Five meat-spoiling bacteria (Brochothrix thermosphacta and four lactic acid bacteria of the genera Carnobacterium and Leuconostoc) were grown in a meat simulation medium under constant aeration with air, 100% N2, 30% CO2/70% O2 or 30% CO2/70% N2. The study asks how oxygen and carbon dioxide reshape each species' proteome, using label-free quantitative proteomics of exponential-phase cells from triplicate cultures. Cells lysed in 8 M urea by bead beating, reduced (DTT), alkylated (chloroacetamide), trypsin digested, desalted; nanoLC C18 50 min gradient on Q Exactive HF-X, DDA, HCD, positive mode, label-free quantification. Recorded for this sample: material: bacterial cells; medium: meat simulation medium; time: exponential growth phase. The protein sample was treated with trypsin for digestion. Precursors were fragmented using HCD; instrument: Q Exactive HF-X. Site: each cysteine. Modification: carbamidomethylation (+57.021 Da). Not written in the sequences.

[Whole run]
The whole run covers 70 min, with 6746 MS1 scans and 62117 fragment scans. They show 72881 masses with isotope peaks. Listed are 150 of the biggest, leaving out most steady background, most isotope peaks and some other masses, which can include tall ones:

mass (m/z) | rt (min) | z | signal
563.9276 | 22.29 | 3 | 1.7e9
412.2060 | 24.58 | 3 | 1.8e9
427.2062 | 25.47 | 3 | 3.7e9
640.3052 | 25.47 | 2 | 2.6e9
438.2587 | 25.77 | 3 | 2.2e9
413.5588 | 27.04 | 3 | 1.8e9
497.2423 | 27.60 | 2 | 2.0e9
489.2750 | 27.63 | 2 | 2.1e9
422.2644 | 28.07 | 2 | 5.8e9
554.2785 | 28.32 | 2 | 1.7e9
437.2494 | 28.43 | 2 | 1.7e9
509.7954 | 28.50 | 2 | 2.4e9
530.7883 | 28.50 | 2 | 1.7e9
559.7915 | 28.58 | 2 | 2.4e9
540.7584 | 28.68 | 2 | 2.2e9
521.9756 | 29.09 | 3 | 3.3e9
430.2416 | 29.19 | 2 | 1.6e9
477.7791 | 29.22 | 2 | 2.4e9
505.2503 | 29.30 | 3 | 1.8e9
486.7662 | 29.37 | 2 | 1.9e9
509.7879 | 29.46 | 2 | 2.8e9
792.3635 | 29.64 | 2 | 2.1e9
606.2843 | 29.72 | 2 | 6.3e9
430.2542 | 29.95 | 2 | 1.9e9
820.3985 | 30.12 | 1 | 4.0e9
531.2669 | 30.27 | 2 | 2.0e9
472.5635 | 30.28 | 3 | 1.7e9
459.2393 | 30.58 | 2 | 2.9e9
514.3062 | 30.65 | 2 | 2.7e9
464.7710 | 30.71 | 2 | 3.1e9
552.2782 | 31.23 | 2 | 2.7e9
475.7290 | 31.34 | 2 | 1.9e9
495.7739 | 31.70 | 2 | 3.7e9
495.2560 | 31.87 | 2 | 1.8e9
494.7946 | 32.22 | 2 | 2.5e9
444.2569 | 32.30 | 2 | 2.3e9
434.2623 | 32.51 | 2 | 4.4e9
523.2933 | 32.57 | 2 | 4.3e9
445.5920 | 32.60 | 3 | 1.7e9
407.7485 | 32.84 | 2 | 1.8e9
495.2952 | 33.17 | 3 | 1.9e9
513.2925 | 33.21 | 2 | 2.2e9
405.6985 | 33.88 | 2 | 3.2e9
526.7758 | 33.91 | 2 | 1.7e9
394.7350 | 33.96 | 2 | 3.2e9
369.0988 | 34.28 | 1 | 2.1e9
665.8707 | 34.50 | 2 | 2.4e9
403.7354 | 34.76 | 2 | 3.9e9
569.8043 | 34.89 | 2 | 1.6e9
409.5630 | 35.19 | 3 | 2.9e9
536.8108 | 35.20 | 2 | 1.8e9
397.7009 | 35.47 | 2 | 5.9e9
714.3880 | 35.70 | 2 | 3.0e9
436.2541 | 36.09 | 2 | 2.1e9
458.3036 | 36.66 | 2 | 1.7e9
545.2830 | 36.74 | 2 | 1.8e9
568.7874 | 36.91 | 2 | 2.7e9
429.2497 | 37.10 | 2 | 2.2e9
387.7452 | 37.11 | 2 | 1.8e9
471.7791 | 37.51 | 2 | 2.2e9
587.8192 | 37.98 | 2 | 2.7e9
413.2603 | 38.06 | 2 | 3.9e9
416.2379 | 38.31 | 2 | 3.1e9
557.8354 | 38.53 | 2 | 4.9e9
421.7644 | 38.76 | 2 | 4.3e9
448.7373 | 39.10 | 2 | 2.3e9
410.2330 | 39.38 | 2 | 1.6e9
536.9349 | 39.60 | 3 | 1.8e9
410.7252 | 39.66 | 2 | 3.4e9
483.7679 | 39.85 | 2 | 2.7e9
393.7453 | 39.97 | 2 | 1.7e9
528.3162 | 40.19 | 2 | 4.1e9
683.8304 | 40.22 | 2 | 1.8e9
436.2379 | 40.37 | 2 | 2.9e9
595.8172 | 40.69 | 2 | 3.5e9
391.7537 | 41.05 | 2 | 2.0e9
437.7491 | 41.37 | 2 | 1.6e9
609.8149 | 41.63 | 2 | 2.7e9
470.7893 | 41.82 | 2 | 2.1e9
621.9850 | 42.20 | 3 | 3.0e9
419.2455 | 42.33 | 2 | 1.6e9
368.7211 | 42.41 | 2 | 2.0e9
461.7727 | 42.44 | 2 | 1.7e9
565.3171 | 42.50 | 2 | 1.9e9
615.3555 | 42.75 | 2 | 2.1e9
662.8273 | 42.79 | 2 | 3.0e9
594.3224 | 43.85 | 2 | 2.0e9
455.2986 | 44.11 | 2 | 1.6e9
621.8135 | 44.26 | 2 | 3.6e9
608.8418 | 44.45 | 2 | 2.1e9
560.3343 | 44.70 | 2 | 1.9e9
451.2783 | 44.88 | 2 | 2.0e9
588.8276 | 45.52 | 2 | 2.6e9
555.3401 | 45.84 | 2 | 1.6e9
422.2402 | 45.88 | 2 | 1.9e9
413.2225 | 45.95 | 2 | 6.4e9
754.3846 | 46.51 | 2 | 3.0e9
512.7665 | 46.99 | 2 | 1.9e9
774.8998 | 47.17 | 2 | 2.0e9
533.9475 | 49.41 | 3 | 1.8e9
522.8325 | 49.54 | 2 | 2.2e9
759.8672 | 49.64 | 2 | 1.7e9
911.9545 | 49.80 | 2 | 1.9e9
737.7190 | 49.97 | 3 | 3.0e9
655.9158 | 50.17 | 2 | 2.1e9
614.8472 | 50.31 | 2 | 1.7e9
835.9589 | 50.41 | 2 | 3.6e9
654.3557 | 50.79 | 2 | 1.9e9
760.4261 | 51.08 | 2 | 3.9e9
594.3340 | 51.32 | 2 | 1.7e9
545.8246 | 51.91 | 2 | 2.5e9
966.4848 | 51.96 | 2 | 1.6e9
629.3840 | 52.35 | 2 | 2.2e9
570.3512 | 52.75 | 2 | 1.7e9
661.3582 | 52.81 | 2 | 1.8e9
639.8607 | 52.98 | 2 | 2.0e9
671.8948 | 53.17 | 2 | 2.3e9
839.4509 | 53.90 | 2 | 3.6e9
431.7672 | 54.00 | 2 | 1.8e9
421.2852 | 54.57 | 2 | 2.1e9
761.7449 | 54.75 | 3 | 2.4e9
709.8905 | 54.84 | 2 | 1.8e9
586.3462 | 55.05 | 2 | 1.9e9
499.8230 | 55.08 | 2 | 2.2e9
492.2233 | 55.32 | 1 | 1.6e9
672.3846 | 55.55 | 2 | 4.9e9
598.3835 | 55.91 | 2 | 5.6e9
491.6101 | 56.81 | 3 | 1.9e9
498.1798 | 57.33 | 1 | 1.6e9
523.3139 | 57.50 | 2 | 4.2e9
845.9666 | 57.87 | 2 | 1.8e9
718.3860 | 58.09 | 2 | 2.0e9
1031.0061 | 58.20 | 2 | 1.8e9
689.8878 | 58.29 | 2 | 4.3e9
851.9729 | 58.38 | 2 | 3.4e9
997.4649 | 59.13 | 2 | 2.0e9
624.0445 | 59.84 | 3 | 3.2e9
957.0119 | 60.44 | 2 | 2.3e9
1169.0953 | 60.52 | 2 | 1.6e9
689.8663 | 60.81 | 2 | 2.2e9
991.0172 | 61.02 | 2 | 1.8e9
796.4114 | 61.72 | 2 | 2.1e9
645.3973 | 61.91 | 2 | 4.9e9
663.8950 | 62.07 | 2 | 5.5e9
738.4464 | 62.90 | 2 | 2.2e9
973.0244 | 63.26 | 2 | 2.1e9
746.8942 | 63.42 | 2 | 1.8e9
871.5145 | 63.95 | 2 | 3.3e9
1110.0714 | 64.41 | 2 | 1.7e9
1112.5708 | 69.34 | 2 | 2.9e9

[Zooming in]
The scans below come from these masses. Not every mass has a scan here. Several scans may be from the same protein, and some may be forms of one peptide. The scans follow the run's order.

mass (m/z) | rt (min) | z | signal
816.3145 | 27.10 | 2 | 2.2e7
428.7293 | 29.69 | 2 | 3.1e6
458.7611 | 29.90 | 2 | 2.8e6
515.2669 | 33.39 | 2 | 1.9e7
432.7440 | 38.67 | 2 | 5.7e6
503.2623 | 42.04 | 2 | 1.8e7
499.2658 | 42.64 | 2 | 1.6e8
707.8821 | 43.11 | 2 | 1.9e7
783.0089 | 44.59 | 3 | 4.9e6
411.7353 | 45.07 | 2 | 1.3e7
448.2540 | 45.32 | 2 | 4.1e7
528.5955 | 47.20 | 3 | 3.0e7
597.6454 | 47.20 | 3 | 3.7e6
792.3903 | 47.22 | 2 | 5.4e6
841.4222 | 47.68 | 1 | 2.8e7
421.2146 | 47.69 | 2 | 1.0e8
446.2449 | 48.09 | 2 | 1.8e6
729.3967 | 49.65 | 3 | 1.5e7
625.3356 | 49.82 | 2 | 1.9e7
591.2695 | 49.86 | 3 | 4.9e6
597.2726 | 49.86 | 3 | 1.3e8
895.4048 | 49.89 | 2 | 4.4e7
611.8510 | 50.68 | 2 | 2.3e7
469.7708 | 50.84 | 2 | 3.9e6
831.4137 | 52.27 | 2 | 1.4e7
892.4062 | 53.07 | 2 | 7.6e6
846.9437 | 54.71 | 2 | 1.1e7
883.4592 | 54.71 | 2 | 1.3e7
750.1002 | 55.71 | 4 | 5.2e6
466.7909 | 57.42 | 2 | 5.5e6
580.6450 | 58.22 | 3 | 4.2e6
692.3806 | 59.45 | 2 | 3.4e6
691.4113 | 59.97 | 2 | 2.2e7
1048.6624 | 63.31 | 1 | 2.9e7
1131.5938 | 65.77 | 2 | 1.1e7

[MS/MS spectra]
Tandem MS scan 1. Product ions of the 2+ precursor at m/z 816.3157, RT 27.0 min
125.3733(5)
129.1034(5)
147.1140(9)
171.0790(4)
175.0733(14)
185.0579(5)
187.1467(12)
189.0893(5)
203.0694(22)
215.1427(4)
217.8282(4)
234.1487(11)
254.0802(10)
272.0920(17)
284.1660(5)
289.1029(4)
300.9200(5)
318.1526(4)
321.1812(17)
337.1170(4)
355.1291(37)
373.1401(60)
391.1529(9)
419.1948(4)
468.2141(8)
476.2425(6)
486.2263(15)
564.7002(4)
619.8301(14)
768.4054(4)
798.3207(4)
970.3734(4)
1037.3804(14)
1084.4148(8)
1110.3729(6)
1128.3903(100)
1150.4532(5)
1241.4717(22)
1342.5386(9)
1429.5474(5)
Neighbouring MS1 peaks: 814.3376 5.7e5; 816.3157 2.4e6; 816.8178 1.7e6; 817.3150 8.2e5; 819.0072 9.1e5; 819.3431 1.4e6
What each peak is: nothing assigned
Possible peptides: unassigned

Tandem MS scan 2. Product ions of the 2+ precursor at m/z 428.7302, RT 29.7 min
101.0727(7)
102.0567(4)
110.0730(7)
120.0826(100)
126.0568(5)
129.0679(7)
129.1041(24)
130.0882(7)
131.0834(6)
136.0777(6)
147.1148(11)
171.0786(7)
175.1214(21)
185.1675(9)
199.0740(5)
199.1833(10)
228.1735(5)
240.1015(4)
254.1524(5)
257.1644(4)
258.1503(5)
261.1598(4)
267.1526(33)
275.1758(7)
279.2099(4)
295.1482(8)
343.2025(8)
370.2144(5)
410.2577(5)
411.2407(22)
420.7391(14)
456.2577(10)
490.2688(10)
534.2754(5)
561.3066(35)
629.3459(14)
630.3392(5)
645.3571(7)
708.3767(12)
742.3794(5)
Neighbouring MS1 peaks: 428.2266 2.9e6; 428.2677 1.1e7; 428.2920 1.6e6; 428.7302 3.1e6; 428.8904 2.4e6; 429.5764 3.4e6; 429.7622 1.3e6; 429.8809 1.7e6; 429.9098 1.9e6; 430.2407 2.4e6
What each peak is:
101.0727 imm Q
120.0826 imm F
129.1041 y_1-H2O
130.0882 y_1-NH3
147.1148 y_1
257.1644 y_2-H2O
258.1503 y_2-NH3
267.1526 a_2
275.1758 y_2
295.1482 b_2
490.2688 y_4
561.3066 y_5
708.3767 y_6
Possible peptides:
* FFASQQK at M+1	99%
Source protein: ABC transporter ATP-binding protein/permease (MX635_03200, A0AAW8RCQ7)

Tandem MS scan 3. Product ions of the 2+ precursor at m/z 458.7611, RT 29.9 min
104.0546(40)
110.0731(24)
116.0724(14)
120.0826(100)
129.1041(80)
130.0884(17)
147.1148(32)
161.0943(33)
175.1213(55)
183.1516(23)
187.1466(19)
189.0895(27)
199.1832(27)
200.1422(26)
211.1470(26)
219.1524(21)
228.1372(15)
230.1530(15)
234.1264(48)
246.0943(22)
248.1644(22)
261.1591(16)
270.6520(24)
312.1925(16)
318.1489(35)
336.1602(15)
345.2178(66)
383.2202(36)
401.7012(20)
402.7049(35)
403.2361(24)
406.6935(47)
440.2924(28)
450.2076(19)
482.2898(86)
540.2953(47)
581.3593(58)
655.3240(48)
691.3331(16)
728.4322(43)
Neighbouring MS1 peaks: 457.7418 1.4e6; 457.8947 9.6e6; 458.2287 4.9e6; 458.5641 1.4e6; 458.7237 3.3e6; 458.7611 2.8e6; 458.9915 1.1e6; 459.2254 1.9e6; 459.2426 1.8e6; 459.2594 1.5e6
What each peak is:
110.0731 imm H
120.0826 imm F
161.0943 a_2
175.1213 y_1
189.0895 b_2
318.1489 b_3-H2O
336.1602 b_3
383.2202 y_3
482.2898 y_4
581.3593 y_5
728.4322 y_6
Possible peptides:
* TSFVVAHR	99%
Source protein: ABC transporter ATP-binding protein/permease (MX635_03200, A0AAW8RCQ7)

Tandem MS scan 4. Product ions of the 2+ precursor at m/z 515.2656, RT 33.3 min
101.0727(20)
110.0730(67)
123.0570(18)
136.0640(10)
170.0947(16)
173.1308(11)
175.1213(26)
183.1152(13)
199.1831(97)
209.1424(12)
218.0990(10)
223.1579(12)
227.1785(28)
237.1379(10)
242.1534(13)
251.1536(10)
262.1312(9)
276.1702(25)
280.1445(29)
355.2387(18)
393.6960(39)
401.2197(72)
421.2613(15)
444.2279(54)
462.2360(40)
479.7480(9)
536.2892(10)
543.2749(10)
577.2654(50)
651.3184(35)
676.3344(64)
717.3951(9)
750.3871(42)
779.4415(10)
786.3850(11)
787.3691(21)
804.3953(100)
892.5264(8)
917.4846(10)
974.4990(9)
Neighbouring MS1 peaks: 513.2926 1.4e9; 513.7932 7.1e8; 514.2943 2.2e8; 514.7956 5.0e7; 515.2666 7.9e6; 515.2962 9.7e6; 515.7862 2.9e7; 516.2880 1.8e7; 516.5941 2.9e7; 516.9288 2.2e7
What each peak is:
110.0730 imm H
175.1213 y_1
262.1312 b_3-H2O
280.1445 b_3
421.2613 y_3
444.2279 y_7++
479.7480 y_8++
536.2892 y_4
651.3184 y_5
750.3871 y_6
Possible peptides:
* AAHVDDFVR	99%
Source protein: ABC transporter ATP-binding protein/permease (MX635_03200, A0AAW8RCQ7)
Probable co-eluting peptide: IIQVDGETR (2+, m/z 515.79): b_2 227.1785, y_2 276.1702, b_3 355.2387, y_4 462.2360, y_5 577.2654, y_6 676.3344, y_7 804.3953, y_8 917.4846

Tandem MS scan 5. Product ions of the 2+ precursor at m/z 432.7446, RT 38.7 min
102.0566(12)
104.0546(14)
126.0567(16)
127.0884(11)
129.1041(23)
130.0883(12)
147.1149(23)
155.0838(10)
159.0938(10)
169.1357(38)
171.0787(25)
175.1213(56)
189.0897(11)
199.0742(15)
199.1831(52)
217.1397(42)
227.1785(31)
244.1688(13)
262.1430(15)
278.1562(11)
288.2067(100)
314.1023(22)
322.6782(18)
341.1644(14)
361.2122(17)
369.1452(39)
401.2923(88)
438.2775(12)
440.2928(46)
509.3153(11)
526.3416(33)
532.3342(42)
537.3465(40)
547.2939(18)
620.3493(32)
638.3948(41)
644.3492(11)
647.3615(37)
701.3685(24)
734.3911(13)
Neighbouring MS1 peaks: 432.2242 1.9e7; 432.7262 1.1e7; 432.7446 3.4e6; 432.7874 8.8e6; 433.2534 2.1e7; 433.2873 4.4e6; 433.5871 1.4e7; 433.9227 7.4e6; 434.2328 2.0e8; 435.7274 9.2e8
What each peak is:
104.0546 imm M
130.0883 y_1-NH3
147.1149 y_1
217.1397 a_2
278.1562 y_2
620.3493 y_6
Possible peptides:
* LMTAVAMK	90%
Source protein: HdeD family acid-resistance protein (CKN69_05700, A0A2R8A327)

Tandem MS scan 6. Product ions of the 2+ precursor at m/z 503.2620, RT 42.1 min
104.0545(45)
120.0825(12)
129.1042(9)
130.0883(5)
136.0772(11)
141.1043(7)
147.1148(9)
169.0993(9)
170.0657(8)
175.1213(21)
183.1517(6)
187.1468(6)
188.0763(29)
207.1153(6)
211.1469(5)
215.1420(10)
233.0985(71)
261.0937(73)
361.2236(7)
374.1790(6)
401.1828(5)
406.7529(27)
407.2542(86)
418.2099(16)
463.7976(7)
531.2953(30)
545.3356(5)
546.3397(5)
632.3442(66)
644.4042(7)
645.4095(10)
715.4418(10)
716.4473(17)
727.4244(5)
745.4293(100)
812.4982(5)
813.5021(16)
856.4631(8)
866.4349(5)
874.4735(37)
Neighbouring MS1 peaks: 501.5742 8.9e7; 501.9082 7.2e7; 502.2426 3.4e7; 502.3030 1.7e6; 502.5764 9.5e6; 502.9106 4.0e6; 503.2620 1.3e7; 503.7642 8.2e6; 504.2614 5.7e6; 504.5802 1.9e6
What each peak is:
104.0545 imm M
175.1213 y_1
187.1468 internal LT-CO
215.1420 internal LT
233.0985 a_2
261.0937 b_2
374.1790 b_3
401.1828 y_3-NH3
418.2099 y_3
531.2953 y_4
632.3442 y_5
727.4244 y_6-H2O
745.4293 y_6
856.4631 y_7-H2O
874.4735 y_7
Possible peptides:
* MELTLNER	99%
Source protein: UPF0298 protein MX635_04675 (MX635_04675, A0AAW8R8K3)

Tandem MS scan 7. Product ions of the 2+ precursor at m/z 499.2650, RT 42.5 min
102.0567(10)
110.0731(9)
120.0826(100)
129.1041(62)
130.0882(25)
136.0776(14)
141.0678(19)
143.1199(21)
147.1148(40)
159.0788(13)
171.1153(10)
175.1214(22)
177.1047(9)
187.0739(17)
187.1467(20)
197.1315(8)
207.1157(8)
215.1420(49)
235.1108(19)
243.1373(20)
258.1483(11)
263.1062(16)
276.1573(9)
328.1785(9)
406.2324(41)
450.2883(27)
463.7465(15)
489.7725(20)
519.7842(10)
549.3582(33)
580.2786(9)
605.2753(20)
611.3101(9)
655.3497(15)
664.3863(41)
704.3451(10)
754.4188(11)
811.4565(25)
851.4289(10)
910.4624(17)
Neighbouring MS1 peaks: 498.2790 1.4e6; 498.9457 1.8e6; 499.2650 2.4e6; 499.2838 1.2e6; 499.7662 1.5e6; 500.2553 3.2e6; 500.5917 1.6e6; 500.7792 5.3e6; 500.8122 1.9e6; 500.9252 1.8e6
What each peak is:
120.0826 imm F
159.0788 a_2
175.1214 y_1
187.0739 b_2
406.2324 y_6++
450.2883 y_3
463.7465 y_7++
549.3582 y_4
664.3863 y_5
811.4565 y_6
Possible peptides:
* ADFDVFKR	99%
Source protein: Cell division protein FtsZ (ftsZ, A0AAW8R9A9)

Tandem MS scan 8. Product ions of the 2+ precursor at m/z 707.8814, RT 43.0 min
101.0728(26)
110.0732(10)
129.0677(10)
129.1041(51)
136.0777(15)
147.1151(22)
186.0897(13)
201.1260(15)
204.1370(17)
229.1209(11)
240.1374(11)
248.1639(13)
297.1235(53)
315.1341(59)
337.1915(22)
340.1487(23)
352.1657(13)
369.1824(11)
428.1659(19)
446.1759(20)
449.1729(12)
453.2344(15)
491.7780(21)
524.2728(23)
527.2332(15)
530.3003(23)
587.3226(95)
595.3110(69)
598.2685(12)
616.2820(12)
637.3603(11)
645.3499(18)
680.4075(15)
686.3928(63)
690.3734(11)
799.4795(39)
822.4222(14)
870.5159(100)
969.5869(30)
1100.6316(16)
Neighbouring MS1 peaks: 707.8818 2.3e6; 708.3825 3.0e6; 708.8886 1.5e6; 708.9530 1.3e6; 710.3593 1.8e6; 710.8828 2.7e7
What each peak is:
101.0728 imm Q
129.0677 internal GA
129.1041 y_1-H2O
147.1151 y_1
186.0897 internal GQ
204.1370 y_2
297.1235 b_3-H2O
315.1341 b_3
428.1659 b_4-H2O
446.1759 b_4
527.2332 b_5-H2O
530.3003 y_6
587.3226 y_7
598.2685 b_6-H2O
616.2820 b_6
686.3928 y_8
799.4795 y_9
870.5159 y_10
969.5869 y_11
1100.6316 y_12
Possible peptides:
* EGQMVAIVGPTGAGK	99%
Source protein: ABC transporter ATP-binding protein/permease (MX635_03200, A0AAW8RCQ7)

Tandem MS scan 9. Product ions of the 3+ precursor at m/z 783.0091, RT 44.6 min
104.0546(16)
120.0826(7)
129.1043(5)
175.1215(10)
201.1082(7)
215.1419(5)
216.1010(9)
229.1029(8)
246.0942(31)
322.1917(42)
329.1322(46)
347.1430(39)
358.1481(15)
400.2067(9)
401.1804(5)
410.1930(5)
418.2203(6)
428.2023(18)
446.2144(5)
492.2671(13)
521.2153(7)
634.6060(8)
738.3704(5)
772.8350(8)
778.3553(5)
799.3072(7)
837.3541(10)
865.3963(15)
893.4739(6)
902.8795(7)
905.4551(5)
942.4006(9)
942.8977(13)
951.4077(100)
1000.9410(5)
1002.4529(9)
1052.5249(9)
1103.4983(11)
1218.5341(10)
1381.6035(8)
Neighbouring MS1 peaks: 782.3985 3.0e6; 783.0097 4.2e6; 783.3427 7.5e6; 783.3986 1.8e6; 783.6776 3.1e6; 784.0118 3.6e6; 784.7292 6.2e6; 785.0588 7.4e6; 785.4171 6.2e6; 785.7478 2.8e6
What each peak is:
104.0546 imm M
175.1215 y_1
201.1082 internal PM-CO
216.1010 internal NT
229.1029 internal PM
246.0942 b_2
329.1322 b_3-H2O
347.1430 b_3
358.1481 internal PME
418.2203 a_4
428.2023 b_4-H2O
446.2144 b_4
492.2671 y_4
521.2153 internal PMEY
772.8350 y_13++
778.3553 y_7
799.3072 internal PMEYYD
837.3541 y_14++
865.3963 y_8
902.8795 y_15++
942.4006 y_16-H2O++
942.8977 y_16-NH3++
951.4077 y_16++
1000.9410 y_17++
1002.4529 y_9
1103.4983 y_10
1218.5341 y_11
1381.6035 y_12
Possible peptides:
* MNTVPMEYYDTHSNGDVMSR	99%
Source protein: ABC transporter ATP-binding protein/permease (MX635_03200, A0AAW8RCQ7)

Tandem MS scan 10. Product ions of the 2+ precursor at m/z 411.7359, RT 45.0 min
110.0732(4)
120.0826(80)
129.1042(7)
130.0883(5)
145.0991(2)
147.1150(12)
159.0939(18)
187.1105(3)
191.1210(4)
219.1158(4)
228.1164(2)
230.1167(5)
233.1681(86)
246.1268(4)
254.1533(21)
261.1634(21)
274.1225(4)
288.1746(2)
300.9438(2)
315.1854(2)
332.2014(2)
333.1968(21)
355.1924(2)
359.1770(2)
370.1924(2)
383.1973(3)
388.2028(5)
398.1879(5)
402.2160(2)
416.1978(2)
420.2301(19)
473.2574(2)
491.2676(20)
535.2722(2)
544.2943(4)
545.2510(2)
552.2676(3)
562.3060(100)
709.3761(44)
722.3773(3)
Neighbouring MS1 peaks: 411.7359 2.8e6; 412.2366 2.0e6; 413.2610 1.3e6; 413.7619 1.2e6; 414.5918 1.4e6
What each peak is:
120.0826 imm F
129.1042 y_1-H2O
130.0883 y_1-NH3
147.1150 y_1
159.0939 imm W
191.1210 internal FA-CO
219.1158 internal FA
230.1167 internal AAS
233.1681 a_2
246.1268 internal SW-CO
261.1634 b_2
274.1225 internal SW
315.1854 y_2-H2O
332.2014 b_3
333.1968 y_2
355.1924 y_6++
402.2160 y_3-H2O
416.1978 internal AASW
420.2301 y_3
473.2574 y_4-H2O
491.2676 y_4
544.2943 y_5-H2O
562.3060 y_5
709.3761 y_6
Possible peptides:
* LFAASWK	99%
Source protein: ABC transporter ATP-binding protein/permease (MX635_03200, A0AAW8RCQ7)

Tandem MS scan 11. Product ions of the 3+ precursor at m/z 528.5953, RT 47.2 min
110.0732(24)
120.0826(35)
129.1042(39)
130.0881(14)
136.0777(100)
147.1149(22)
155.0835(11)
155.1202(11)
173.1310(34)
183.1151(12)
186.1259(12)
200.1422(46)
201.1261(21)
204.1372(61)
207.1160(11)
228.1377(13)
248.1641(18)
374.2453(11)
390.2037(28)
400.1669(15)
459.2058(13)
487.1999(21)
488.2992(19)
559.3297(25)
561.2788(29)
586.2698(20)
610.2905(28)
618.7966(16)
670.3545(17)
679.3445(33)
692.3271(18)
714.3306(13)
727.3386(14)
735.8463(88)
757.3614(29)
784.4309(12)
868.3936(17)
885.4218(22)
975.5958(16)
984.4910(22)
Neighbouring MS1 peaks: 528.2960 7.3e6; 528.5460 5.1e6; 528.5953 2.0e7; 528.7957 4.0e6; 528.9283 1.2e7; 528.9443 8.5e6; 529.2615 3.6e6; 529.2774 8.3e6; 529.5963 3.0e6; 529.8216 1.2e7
What each peak is:
110.0732 imm H
120.0826 imm F
129.1042 y_1-H2O
130.0881 y_1-NH3
136.0777 imm Y
147.1149 y_1
173.1310 a_2
183.1151 b_2-H2O
186.1259 y_2-H2O
200.1422 internal VQ-CO
201.1261 b_2
204.1372 y_2
228.1377 internal VQ
390.2037 y_4
400.1669 internal FDH
487.1999 internal SFDH
561.2788 y_10++
610.2905 y_6
618.7966 y_11++
692.3271 y_12++
727.3386 y_13-NH3++
735.8463 y_13++
757.3614 y_7
868.3936 y_8-NH3
885.4218 y_8
984.4910 y_9
Possible peptides:
* ISFDHVQFGYGEGK	99%
Source protein: ABC transporter ATP-binding protein/permease (MX635_03200, A0AAW8RCQ7)

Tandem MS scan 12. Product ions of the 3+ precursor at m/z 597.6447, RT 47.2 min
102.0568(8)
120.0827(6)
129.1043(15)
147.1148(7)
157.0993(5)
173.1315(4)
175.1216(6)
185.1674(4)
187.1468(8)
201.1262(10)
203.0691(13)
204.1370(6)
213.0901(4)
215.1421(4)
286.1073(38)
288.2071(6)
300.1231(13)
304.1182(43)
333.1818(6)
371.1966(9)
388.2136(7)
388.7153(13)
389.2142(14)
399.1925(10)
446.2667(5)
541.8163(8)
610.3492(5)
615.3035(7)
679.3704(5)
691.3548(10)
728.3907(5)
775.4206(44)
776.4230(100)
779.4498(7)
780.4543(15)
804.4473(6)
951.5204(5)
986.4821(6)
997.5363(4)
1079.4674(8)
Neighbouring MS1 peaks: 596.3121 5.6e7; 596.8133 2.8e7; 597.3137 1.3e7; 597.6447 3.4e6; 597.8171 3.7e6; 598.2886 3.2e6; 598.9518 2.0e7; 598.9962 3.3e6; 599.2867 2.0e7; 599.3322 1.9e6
What each peak is:
102.0568 imm E
129.1043 y_1-H2O
147.1148 y_1
204.1370 y_2
333.1818 y_3
446.2667 y_4
615.3035 b_5
691.3548 y_6
728.3907 b_6
986.4821 b_8
Possible peptides:
* KEVEEIEEINMIEGK at M+1	90%
Source protein: UPF0298 protein MX635_04675 (MX635_04675, A0AAW8R8K3)

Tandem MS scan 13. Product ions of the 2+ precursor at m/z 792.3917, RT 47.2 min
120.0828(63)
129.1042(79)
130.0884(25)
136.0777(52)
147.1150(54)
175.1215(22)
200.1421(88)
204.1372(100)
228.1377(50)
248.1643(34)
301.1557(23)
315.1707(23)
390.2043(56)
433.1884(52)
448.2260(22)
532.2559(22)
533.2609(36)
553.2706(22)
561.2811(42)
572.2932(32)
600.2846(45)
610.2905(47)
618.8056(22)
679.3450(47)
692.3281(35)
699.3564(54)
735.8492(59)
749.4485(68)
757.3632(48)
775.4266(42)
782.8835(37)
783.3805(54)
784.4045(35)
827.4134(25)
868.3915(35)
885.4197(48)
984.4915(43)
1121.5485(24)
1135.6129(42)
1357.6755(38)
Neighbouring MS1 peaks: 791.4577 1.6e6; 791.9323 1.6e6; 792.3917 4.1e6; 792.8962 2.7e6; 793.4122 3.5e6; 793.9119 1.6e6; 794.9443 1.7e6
Same neutral mass as scan 11, at another charge and at about the same time. The peaks in common include that scan's y_4, y_6, y_7, y_8, y_9, y_10++, y_12++ and y_13++.
What each peak is:
120.0828 imm F
129.1042 y_1-H2O
130.0884 y_1-NH3
136.0777 imm Y
147.1150 y_1
200.1421 internal VQ-CO
204.1372 y_2
228.1377 internal VQ
315.1707 y_3-H2O
390.2043 y_4
553.2706 y_5
561.2811 y_10++
572.2932 a_5
600.2846 b_5
610.2905 y_6
692.3281 y_12++
699.3564 b_6
735.8492 y_13++
757.3632 y_7
783.3805 p-H2O++
827.4134 b_7
868.3915 y_8-NH3
885.4197 y_8
984.4915 y_9
1121.5485 y_10
Possible peptides:
* ISFDHVQFGYGEGK	99%
Source protein: ABC transporter ATP-binding protein/permease (MX635_03200, A0AAW8RCQ7)

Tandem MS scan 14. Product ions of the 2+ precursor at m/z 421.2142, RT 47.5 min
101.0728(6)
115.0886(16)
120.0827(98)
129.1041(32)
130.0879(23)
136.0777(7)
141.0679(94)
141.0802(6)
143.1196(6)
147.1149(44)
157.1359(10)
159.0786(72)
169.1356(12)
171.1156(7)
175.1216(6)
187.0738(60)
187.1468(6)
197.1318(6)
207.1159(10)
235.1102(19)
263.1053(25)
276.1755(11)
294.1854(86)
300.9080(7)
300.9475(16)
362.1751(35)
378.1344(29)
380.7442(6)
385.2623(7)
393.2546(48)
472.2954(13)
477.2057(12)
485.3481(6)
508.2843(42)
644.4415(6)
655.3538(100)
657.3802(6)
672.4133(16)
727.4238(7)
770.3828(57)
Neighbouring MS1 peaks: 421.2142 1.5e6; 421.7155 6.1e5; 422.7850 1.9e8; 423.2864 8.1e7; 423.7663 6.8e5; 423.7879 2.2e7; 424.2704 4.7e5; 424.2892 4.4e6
Compared with scan 7, this peptide measures about 156.10 Da lighter. The peaks in common include scan 7's b_2. Moved by the same mass: scan 7's y_3 to 294.1854 (y_2 here), y_4 to 393.2546 (y_3 here), y_5 to 508.2843 (y_4 here), y_6 to 655.3538 (y_5 here).
What each peak is:
120.0827 imm F
129.1041 y_1-H2O
130.0879 y_1-NH3
147.1149 y_1
159.0786 a_2
187.0738 b_2
235.1102 internal DF-CO
263.1053 internal DF
276.1755 y_2-H2O
294.1854 y_2
362.1751 internal FDV
378.1344 internal DFD
393.2546 y_3
477.2057 internal DFDV
508.2843 y_4
655.3538 y_5
770.3828 y_6
Possible peptides:
* ADFDVFK	99%
Source protein: Cell division protein FtsZ (ftsZ, A0AAW8R9A9)

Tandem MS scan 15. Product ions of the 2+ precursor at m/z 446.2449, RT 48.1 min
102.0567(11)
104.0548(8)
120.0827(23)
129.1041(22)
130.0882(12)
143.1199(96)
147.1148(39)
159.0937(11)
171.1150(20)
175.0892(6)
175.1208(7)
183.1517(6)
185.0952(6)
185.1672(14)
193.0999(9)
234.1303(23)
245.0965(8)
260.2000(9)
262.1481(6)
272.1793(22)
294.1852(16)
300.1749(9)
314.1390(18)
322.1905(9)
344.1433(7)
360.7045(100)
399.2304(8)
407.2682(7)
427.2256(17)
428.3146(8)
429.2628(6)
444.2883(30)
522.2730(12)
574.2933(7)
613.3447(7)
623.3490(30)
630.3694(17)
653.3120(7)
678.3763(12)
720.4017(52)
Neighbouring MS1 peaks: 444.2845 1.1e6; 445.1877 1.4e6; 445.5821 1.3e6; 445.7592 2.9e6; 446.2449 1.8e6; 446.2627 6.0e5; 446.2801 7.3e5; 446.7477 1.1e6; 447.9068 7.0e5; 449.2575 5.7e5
What each peak is:
120.0827 imm F
130.0882 y_1-NH3
147.1148 y_1
159.0937 imm W
245.0965 b_2-NH3
444.2883 y_4
613.3447 y_5-NH3
630.3694 y_5
Possible peptides:
* NFWPTVK	98%
Source protein: ABC transporter ATP-binding protein/permease (MX635_03200, A0AAW8RCQ7)

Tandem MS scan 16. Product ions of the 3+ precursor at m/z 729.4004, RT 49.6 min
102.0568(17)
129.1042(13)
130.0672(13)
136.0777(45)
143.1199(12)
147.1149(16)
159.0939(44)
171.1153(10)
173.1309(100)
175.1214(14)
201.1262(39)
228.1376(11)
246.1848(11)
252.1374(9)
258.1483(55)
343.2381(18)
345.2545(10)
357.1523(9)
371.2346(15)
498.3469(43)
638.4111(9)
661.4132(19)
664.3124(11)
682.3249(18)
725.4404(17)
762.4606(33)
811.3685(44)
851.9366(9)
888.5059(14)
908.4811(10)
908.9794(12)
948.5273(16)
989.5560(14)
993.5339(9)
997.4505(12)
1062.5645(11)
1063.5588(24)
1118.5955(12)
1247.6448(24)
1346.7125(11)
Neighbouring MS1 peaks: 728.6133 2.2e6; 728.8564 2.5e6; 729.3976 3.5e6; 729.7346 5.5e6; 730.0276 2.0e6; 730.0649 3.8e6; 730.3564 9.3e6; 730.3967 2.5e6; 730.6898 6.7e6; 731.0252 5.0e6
What each peak is:
102.0568 imm E
129.1042 y_1-H2O
136.0777 imm Y
143.1199 internal LG-CO
147.1149 y_1
171.1153 internal LG
173.1309 y_3++
201.1262 b_2
228.1376 internal LN
246.1848 y_2
258.1483 b_3
343.2381 a_4
345.2545 y_3
371.2346 b_4
638.4111 y_6
725.4404 y_7
851.9366 y_15++
888.5059 y_8
908.4811 y_16++
908.9794 y_16++ 13C
989.5560 y_9
993.5339 y_18++
1118.5955 y_10
1247.6448 y_11
1346.7125 y_12
Possible peptides:
* SLGLLNNQVEETYSGHVVVK	99%
Source protein: ABC transporter ATP-binding protein/permease (MX635_03200, A0AAW8RCQ7)

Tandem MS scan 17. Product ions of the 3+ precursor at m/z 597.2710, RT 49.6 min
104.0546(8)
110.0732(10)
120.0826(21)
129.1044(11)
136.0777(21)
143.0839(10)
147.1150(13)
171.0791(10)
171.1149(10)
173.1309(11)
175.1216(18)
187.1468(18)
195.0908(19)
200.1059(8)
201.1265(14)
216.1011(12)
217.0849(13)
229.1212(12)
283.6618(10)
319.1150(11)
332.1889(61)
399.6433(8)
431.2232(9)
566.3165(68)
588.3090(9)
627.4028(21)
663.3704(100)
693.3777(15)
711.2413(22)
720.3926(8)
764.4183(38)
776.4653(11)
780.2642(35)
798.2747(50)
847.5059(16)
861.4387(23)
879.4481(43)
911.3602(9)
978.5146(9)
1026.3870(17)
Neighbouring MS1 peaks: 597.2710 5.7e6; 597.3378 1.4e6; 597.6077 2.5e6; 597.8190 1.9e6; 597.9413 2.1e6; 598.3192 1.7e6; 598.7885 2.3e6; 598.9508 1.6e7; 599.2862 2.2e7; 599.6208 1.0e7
What each peak is:
110.0732 imm H
120.0826 imm F
173.1309 internal SL-CO
175.1216 y_1
195.0908 b_2
201.1265 internal SL
217.0849 internal DT
229.1212 internal LD
283.6618 y_4++
332.1889 y_5++
399.6433 b_8++
431.2232 y_7-H2O++
566.3165 y_4
663.3704 y_5
711.2413 b_7
764.4183 y_6
780.2642 b_8-H2O
798.2747 b_8
861.4387 y_7-H2O
879.4481 y_7
911.3602 b_9
1026.3870 b_10
Possible peptides:
* GHGNDDDSLDTPPFFR	99%
Source protein: Cell division protein FtsZ (ftsZ, A0AAW8R9A9)

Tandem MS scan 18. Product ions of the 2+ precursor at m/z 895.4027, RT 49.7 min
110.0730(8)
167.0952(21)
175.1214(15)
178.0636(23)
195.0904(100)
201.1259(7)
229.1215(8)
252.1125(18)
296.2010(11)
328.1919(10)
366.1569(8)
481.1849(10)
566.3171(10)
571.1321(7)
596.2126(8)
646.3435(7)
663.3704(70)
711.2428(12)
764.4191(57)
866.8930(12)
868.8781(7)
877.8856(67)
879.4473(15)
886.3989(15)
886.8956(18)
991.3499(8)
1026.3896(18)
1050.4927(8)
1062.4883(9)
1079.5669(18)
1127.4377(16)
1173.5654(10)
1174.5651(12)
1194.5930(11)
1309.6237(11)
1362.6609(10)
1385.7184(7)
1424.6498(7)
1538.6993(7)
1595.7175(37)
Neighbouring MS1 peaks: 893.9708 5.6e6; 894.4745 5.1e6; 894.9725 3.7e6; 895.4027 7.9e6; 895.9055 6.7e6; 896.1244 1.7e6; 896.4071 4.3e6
Same neutral mass as scan 17, in a different charge state and at about the same time. Shared peaks include scan 17's b_2, b_7, b_10, y_1, y_4, y_5, y_6 and y_7.
What each peak is:
110.0730 imm H
167.0952 a_2
175.1214 y_1
195.0904 b_2
201.1259 internal SL
229.1215 internal LD
252.1125 b_3
366.1569 b_4
481.1849 b_5
566.3171 y_4
596.2126 b_6
646.3435 y_5-NH3
663.3704 y_5
711.2428 b_7
764.4191 y_6
866.8930 y_15++
879.4473 y_7
886.3989 p-H2O++
886.8956 p-NH3++
1026.3896 b_10
1079.5669 y_9
1127.4377 b_11
1194.5930 y_10
1309.6237 y_11
1424.6498 y_12
1538.6993 y_13
1595.7175 y_14
Possible peptides:
* GHGNDDDSLDTPPFFR	99%
Source protein: Cell division protein FtsZ (ftsZ, A0AAW8R9A9)

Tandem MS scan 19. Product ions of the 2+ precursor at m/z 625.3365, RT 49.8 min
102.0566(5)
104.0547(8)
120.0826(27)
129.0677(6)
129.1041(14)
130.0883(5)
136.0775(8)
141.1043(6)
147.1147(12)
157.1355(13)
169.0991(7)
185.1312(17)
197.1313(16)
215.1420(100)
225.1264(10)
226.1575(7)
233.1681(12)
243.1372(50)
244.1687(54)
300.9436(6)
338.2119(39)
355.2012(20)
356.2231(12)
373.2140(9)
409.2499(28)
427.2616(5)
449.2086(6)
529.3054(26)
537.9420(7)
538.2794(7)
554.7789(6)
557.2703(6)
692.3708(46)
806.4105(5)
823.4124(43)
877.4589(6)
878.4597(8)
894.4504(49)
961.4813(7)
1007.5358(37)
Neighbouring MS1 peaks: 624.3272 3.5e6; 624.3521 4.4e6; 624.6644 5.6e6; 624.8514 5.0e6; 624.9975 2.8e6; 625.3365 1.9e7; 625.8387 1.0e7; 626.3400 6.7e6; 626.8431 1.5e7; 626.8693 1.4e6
What each peak is:
102.0566 a_1
104.0547 imm M
129.1041 y_1-H2O
130.0883 y_1-NH3
136.0775 imm Y
147.1147 y_1
157.1355 internal LA-CO
185.1312 internal LA
215.1420 a_2
225.1264 b_2-H2O
226.1575 y_2-H2O
243.1372 b_2
244.1687 y_2
338.2119 b_3-H2O
355.2012 y_3-H2O
356.2231 b_3
373.2140 y_3
409.2499 b_4-H2O
427.2616 b_4
449.2086 internal YGVE
529.3054 y_5
692.3708 y_6
823.4124 y_7
877.4589 b_8
894.4504 y_8
1007.5358 y_9
Possible peptides:
* EILAMYGVEPK	99%
Source protein: DUF1700 domain-containing protein (MX635_13440, A0AAW8REE9)

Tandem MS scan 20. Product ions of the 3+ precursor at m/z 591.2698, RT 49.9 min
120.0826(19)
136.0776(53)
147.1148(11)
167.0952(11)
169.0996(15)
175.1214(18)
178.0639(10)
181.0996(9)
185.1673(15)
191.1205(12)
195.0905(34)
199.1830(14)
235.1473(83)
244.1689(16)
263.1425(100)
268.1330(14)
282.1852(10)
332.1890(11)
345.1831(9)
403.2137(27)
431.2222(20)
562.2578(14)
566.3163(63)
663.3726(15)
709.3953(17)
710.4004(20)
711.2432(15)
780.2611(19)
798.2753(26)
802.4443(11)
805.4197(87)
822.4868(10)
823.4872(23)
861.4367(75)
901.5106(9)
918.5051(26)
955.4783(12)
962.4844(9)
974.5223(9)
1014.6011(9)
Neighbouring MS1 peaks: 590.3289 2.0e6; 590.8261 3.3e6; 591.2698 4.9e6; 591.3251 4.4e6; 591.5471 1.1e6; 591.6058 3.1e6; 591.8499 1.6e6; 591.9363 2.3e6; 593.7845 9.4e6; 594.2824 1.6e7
What each peak is:
120.0826 imm F
167.0952 a_2
175.1214 y_1
195.0905 b_2
332.1890 y_5++
431.2222 y_7++
566.3163 y_4
663.3726 y_5
711.2432 b_7
780.2611 b_8-H2O
798.2753 b_8
861.4367 y_7
974.5223 y_8
Possible peptides:
* GHGNDDDSLD[Dehydrated]TPPFFR	20%
* GHGNDDDSLDT[Dehydrated]PPFFR	20%
Same sequence; the site is what is uncertain.
Source protein: Cell division protein FtsZ (ftsZ, A0AAW8R9A9), if the peptide is right

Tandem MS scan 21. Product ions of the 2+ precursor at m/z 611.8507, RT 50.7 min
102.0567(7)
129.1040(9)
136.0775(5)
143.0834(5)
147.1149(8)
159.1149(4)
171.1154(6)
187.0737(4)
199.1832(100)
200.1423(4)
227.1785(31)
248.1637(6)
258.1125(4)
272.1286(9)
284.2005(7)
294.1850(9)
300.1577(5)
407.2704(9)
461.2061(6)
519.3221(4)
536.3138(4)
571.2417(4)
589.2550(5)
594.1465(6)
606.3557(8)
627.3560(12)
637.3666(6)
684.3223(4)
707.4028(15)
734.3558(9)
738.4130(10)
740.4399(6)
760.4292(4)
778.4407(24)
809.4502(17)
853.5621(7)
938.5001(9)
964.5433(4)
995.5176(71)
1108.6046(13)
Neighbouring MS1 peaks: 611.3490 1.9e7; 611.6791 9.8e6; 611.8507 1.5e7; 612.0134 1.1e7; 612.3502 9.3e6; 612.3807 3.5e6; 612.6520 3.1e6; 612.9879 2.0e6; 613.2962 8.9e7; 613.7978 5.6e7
What each peak is:
102.0567 imm E
129.1040 y_1-H2O
147.1149 y_1
171.1154 internal LG
187.0737 internal GE
199.1832 a_2
227.1785 b_2
258.1125 internal GEA
284.2005 b_3
294.1850 y_2
300.1577 internal LGE
407.2704 y_3
536.3138 y_4
637.3666 y_5
738.4130 y_6
809.4502 y_7
938.5001 y_8
995.5176 y_9
1108.6046 y_10
Possible peptides:
* ILGEATTEIFK at M+1	99%
Source protein: ABC transporter ATP-binding protein/permease (MX635_03200, A0AAW8RCQ7)

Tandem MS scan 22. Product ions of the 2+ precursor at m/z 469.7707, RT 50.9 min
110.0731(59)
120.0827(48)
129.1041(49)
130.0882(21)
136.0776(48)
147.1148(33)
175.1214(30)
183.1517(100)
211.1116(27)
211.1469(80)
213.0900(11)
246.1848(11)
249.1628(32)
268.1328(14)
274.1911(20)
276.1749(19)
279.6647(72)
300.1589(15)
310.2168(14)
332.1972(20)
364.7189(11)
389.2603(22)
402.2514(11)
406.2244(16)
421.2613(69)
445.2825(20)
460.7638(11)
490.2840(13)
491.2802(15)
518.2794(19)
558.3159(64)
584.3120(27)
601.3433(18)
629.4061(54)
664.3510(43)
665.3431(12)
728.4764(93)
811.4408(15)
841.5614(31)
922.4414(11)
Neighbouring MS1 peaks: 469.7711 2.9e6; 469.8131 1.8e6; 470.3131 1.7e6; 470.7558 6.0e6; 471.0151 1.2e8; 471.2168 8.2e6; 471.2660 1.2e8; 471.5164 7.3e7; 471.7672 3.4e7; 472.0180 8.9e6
What each peak is:
110.0731 imm H
120.0827 imm F
175.1214 y_1
211.1116 b_2
268.1328 b_3
274.1911 y_2
279.6647 y_4++
364.7189 y_6++
421.2613 y_3
460.7638 p-H2O++
490.2840 a_5
518.2794 b_5
665.3431 b_6
Possible peptides:
* LN[Ammonia-loss]GLHFVR	75%
Source protein: UPF0298 protein MX635_04675 (MX635_04675, A0AAW8R8K3), if the peptide is right

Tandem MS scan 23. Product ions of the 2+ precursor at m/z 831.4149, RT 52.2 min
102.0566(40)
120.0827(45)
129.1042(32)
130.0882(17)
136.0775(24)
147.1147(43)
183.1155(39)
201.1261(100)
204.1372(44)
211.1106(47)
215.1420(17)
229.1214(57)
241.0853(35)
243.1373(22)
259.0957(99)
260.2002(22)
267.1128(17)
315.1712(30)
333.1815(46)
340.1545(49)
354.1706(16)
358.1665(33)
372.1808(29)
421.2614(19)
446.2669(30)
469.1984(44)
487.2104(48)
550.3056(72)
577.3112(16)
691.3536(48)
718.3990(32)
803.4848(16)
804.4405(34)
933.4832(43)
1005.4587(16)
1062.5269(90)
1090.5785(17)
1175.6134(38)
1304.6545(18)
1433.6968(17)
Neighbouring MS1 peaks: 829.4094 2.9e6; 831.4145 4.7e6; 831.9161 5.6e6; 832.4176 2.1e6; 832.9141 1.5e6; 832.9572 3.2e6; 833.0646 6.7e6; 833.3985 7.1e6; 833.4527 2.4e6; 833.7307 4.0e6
What each peak is:
102.0566 a_1
129.1042 y_1-H2O
130.0882 y_1-NH3
147.1147 y_1
201.1261 a_2
204.1372 y_2
211.1106 b_2-H2O
215.1420 internal EI-CO
229.1214 b_2
241.0853 internal EE-H2O
243.1373 internal EI
259.0957 internal EE
315.1712 y_3-H2O
333.1815 y_3
340.1545 b_3-H2O
354.1706 internal EEI-H2O
358.1665 b_3
372.1808 internal EEI
446.2669 y_4
469.1984 b_4-H2O
487.2104 b_4
577.3112 y_5
691.3536 y_6
804.4405 y_7
933.4832 y_8
1062.5269 y_9
1175.6134 y_10
1304.6545 y_11
1433.6968 y_12
Possible peptides:
* EVEEIEEINMIEGK	99%
Source protein: UPF0298 protein MX635_04675 (MX635_04675, A0AAW8R8K3)

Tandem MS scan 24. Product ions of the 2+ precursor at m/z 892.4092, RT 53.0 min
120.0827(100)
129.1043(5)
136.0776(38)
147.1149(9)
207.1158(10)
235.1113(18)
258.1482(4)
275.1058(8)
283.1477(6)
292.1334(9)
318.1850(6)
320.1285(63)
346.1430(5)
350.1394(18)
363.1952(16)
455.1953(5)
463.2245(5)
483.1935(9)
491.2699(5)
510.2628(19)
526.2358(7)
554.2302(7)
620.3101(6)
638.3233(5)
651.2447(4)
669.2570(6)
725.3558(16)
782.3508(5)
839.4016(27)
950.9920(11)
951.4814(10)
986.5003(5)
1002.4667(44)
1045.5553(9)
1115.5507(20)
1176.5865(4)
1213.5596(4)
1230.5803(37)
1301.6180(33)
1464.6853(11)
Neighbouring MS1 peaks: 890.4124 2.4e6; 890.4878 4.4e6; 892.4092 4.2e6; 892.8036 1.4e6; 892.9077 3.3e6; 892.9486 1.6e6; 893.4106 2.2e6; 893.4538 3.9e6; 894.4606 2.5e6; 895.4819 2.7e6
What each peak is:
120.0827 imm F
129.1043 y_1-H2O
136.0776 imm Y
147.1149 y_1
207.1158 internal YA-CO
235.1113 internal YA
258.1482 y_2-H2O
292.1334 a_3
320.1285 b_3
350.1394 internal YAD
363.1952 y_3
455.1953 a_4
463.2245 internal YADL
483.1935 b_4
510.2628 y_4
526.2358 a_5
554.2302 b_5
620.3101 y_5-H2O
638.3233 y_5
651.2447 b_6-H2O
669.2570 b_6
725.3558 y_6
782.3508 b_7
839.4016 y_7
1002.4667 y_8
1115.5507 y_9
1213.5596 y_10-NH3
1230.5803 y_10
1301.6180 y_11
1464.6853 y_12
Possible peptides:
* DGFYADLYNSQFSEK	99%
Source protein: ABC transporter ATP-binding protein/permease (MX635_03200, A0AAW8RCQ7)

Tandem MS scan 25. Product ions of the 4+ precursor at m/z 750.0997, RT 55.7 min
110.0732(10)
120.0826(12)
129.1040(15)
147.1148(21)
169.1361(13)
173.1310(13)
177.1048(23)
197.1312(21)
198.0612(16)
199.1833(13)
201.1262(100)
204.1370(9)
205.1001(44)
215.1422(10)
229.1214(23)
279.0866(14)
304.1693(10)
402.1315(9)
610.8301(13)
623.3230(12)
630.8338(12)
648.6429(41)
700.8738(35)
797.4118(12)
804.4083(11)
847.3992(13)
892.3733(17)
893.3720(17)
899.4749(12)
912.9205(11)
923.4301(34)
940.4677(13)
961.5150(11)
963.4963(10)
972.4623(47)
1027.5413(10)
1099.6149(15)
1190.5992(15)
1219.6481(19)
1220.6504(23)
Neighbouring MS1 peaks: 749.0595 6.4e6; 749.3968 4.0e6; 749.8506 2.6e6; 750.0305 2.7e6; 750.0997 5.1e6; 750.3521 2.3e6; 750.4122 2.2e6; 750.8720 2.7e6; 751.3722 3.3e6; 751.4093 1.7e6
What each peak is:
110.0732 imm H
120.0826 imm F
129.1040 y_1-H2O
147.1148 y_1
201.1262 a_2
204.1370 y_2
229.1214 b_2
847.3992 y_15++
912.9205 y_16++
923.4301 y_24+++
963.4963 y_9
Possible peptides:
* DLSENDRQDVMSDYVEHFENGLAQGK at M+1	55%
Source protein: DUF1700 domain-containing protein (MX635_13440, A0AAW8REE9), if the peptide is right

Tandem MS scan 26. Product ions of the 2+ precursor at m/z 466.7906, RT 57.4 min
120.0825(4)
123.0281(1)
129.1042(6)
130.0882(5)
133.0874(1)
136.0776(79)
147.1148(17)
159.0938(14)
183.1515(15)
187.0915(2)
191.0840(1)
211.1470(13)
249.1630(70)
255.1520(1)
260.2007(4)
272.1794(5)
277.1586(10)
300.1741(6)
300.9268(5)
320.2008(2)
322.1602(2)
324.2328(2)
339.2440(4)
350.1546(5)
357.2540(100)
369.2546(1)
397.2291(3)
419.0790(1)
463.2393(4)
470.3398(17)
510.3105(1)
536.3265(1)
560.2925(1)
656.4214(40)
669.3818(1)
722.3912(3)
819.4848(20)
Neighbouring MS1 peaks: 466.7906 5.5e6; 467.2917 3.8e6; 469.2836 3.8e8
What each peak is:
129.1042 y_1-H2O
130.0882 y_1-NH3
136.0776 imm Y
147.1148 y_1
159.0938 imm W
183.1515 internal LP-CO
211.1470 internal LP
249.1630 a_2
260.2007 y_2
272.1794 internal WL-CO
277.1586 b_2
300.1741 internal WL
320.2008 y_5-NH3++
322.1602 internal YW-CO
324.2328 internal LPI
339.2440 y_3-H2O
350.1546 internal YW
357.2540 y_3
397.2291 internal WLP
463.2393 b_3
470.3398 y_4
510.3105 internal WLPI
560.2925 internal YWLP
656.4214 y_5
819.4848 y_6
Possible peptides:
* LYWLPIK	99%
Source protein: NUDIX hydrolase (CKN69_08820, A0A2R7ZVJ6)

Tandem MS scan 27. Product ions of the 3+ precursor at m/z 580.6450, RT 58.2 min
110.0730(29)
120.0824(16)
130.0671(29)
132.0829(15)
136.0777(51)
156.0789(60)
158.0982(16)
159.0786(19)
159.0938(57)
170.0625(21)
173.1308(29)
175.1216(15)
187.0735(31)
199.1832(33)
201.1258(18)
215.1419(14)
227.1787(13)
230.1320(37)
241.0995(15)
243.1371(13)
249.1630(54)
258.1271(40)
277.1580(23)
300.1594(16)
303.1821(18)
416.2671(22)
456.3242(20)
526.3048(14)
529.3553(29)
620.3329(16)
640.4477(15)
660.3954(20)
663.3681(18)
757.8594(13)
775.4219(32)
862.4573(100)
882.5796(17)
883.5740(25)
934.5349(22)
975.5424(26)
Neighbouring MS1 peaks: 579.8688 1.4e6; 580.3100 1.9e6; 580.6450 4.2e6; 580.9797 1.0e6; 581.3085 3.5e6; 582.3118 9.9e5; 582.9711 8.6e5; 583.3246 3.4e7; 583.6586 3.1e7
What each peak is:
110.0730 imm H
136.0777 imm Y
156.0789 y_1
159.0938 imm W
173.1308 internal LS-CO
201.1258 internal LS
215.1419 internal IE-CO
230.1320 a_2
243.1371 internal IE
249.1630 internal YL-CO
258.1271 b_2
277.1580 internal YL
526.3048 y_5
620.3329 y_11++
663.3681 y_6
862.4573 y_8
975.5424 y_9
Possible peptides:
* WAIETYLAQHGLSIH at M+1	99%
Source protein: NUDIX hydrolase (CKN69_08820, A0A2R7ZVJ6)

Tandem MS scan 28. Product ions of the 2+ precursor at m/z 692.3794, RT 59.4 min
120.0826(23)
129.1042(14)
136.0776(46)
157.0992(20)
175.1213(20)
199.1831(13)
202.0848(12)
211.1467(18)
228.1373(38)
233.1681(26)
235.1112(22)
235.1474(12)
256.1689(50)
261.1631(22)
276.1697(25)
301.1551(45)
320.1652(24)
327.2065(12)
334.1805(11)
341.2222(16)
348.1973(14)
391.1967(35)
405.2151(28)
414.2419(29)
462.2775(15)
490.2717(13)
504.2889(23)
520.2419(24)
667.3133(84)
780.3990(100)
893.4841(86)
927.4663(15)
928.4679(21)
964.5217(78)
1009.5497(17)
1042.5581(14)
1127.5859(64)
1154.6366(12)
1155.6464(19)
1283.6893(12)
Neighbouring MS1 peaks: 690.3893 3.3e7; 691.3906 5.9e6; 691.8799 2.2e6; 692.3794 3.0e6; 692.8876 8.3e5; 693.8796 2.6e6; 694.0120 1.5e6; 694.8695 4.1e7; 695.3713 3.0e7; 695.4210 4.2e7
What each peak is:
120.0826 imm F
129.1042 a_2
136.0776 imm Y
157.0992 b_2
175.1213 y_1
233.1681 internal IF-CO
235.1112 internal YA
256.1689 b_3
261.1631 internal IF
276.1697 y_2
320.1652 internal GVY
334.1805 internal VYA
348.1973 internal YAL
405.2151 y_3
462.2775 a_5
490.2717 b_5
520.2419 y_4
667.3133 y_5
780.3990 y_6
893.4841 y_7
964.5217 y_8
1127.5859 y_9
1283.6893 y_11
Possible peptides:
* VGVYALIFDETR at M+1	99%
Source protein: NUDIX hydrolase (CKN69_08820, A0A2R7ZVJ6)

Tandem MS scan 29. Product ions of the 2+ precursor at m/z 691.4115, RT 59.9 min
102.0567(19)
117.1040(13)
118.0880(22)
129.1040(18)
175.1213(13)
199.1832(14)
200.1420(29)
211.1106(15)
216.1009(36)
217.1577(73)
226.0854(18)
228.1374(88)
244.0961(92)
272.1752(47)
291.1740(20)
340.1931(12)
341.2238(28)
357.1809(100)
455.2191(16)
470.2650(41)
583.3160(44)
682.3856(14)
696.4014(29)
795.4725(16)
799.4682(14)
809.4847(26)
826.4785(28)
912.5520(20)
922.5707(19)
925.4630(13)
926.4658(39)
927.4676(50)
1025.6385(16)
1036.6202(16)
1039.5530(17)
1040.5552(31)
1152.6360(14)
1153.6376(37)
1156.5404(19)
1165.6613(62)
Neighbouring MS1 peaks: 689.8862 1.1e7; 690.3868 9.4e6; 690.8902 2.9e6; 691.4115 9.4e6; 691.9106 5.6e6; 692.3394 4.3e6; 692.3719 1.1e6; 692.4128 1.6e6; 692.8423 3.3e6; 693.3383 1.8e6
What each peak is:
102.0567 imm E
118.0880 y_1
216.1009 a_2
217.1577 y_2
226.0854 b_2-H2O
244.0961 b_2
340.1931 internal PLE
357.1809 b_3
455.2191 internal DPLE
470.2650 b_4
799.4682 y_7
826.4785 b_7
912.5520 y_8
1025.6385 y_9
1036.6202 b_9
1165.6613 b_10
Possible peptides:
* NELLLKDPLEVV	99%
Source protein: UPF0298 protein MX635_04675 (MX635_04675, A0AAW8R8K3)

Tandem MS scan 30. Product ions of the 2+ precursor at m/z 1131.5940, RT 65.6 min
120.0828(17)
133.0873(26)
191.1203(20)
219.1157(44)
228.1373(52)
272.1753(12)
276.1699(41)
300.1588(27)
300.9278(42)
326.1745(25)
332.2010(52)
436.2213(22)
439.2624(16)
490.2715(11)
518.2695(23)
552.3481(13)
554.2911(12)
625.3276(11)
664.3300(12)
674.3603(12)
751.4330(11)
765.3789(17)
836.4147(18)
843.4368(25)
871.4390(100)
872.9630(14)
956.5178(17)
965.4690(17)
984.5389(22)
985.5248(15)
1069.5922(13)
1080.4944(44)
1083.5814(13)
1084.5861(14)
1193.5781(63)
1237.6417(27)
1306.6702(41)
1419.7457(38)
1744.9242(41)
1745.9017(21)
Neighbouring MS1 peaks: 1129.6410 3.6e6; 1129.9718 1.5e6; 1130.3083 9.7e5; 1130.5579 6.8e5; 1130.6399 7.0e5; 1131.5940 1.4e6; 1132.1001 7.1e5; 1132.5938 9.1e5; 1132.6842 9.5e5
What each peak is:
120.0828 imm F
191.1203 a_2
219.1157 b_2
276.1699 y_2
300.1588 internal LAD
326.1745 internal PEV
332.2010 b_3
439.2624 internal PEVL
490.2715 y_4
518.2695 b_5
552.3481 internal PEVLI
664.3300 y_6
765.3789 y_7
836.4147 y_8
843.4368 b_8
872.9630 y_16++
956.5178 b_9
965.4690 y_9
1069.5922 b_10
1080.4944 y_10
1193.5781 y_11
1306.6702 y_12
1419.7457 y_13
1744.9242 y_16
Possible peptides:
* AFLADPEVLILDEATSSVDTR	99%
Source protein: ABC transporter ATP-binding protein/permease (MX635_03200, A0AAW8RCQ7)

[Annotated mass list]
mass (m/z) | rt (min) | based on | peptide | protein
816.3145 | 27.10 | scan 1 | unassigned | -
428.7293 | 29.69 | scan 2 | FFASQQK at M+1 | ABC transporter ATP-binding protein/permease (A0AAW8RCQ7)
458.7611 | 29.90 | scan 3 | TSFVVAHR | ABC transporter ATP-binding protein/permease (A0AAW8RCQ7)
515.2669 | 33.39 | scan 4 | AAHVDDFVR | ABC transporter ATP-binding protein/permease (A0AAW8RCQ7)
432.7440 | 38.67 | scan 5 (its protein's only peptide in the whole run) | LMTAVAMK | HdeD family acid-resistance protein (A0A2R8A327) (rests on one peptide)
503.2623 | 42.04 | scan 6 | MELTLNER | UPF0298 protein MX635_04675 (A0AAW8R8K3)
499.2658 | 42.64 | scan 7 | ADFDVFKR | ftsZ
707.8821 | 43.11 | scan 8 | EGQMVAIVGPTGAGK | ABC transporter ATP-binding protein/permease (A0AAW8RCQ7)
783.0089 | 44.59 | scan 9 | MNTVPMEYYDTHSNGDVMSR | ABC transporter ATP-binding protein/permease (A0AAW8RCQ7)
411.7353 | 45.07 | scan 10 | LFAASWK | ABC transporter ATP-binding protein/permease (A0AAW8RCQ7)
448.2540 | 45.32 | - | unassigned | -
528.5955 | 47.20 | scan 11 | ISFDHVQFGYGEGK | ABC transporter ATP-binding protein/permease (A0AAW8RCQ7)
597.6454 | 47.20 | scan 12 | KEVEEIEEINMIEGK at M+1 | UPF0298 protein MX635_04675 (A0AAW8R8K3)
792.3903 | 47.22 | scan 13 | ISFDHVQFGYGEGK | ABC transporter ATP-binding protein/permease (A0AAW8RCQ7)
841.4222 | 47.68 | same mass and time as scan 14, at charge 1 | ADFDVFK | ftsZ
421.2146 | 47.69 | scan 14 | ADFDVFK | ftsZ
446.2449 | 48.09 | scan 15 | NFWPTVK | ABC transporter ATP-binding protein/permease (A0AAW8RCQ7)
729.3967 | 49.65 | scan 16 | SLGLLNNQVEETYSGHVVVK | ABC transporter ATP-binding protein/permease (A0AAW8RCQ7)
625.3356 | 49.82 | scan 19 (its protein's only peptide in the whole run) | EILAMYGVEPK | DUF1700 domain-containing protein (A0AAW8REE9) (rests on one peptide)
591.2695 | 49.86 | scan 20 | GHGNDDDSLD[Dehydrated]TPPFFR (only a guess) | ftsZ, if the peptide is right
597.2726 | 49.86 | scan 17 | GHGNDDDSLDTPPFFR | ftsZ
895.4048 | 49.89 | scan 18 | GHGNDDDSLDTPPFFR | ftsZ
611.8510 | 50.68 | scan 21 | ILGEATTEIFK at M+1 | ABC transporter ATP-binding protein/permease (A0AAW8RCQ7)
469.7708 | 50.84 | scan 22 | LN[Ammonia-loss]GLHFVR (uncertain) | UPF0298 protein MX635_04675 (A0AAW8R8K3), if the peptide is right
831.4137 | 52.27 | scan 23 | EVEEIEEINMIEGK | UPF0298 protein MX635_04675 (A0AAW8R8K3)
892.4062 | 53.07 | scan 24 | DGFYADLYNSQFSEK | ABC transporter ATP-binding protein/permease (A0AAW8RCQ7)
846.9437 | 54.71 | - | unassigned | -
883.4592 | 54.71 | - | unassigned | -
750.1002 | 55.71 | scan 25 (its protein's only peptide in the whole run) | DLSENDRQDVMSDYVEHFENGLAQGK at M+1 (uncertain) | DUF1700 domain-containing protein (A0AAW8REE9), if the peptide is right (rests on one peptide)
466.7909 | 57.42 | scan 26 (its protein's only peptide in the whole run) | LYWLPIK | NUDIX hydrolase (A0A2R7ZVJ6) (rests on one peptide)
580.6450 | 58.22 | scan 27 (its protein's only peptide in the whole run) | WAIETYLAQHGLSIH at M+1 | NUDIX hydrolase (A0A2R7ZVJ6) (rests on one peptide)
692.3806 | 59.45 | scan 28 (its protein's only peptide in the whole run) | VGVYALIFDETR at M+1 | NUDIX hydrolase (A0A2R7ZVJ6) (rests on one peptide)
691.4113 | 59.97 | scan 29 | NELLLKDPLEVV | UPF0298 protein MX635_04675 (A0AAW8R8K3)
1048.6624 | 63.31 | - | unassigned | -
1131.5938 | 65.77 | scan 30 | AFLADPEVLILDEATSSVDTR | ABC transporter ATP-binding protein/permease (A0AAW8RCQ7)

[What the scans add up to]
- Scans 2, 3, 4, 8, 9, 10, 11, 13, 15, 16, 21, 24 and 30: 12 peptides of ABC transporter ATP-binding protein/permease (MX635_03200, A0AAW8RCQ7). These scans cover residues 32-38, 71-81, 150-169, 234-260, 279-285, 386-399, 413-427, 501-509, 539-559, 576-583 and 614-628 of its 631 residues.
- Scans 6, 12, 23 and 29: 4 peptides of UPF0298 protein MX635_04675 (MX635_04675, A0AAW8R8K3). These scans cover residues 1-8 and 88-114 of its 115 residues. Scan 22 may belong here too.
- Scans 7, 14, 17 and 18: 3 peptides of Cell division protein FtsZ (ftsZ, A0AAW8R9A9). These scans cover residues 390-397 and 404-419 of its 423 residues. Scan 20 may belong here too.
- Scans 26, 27 and 28: 3 peptides of NUDIX hydrolase (CKN69_08820, A0A2R7ZVJ6). These scans cover residues 19-30, 119-125 and 138-152 of its 152 residues.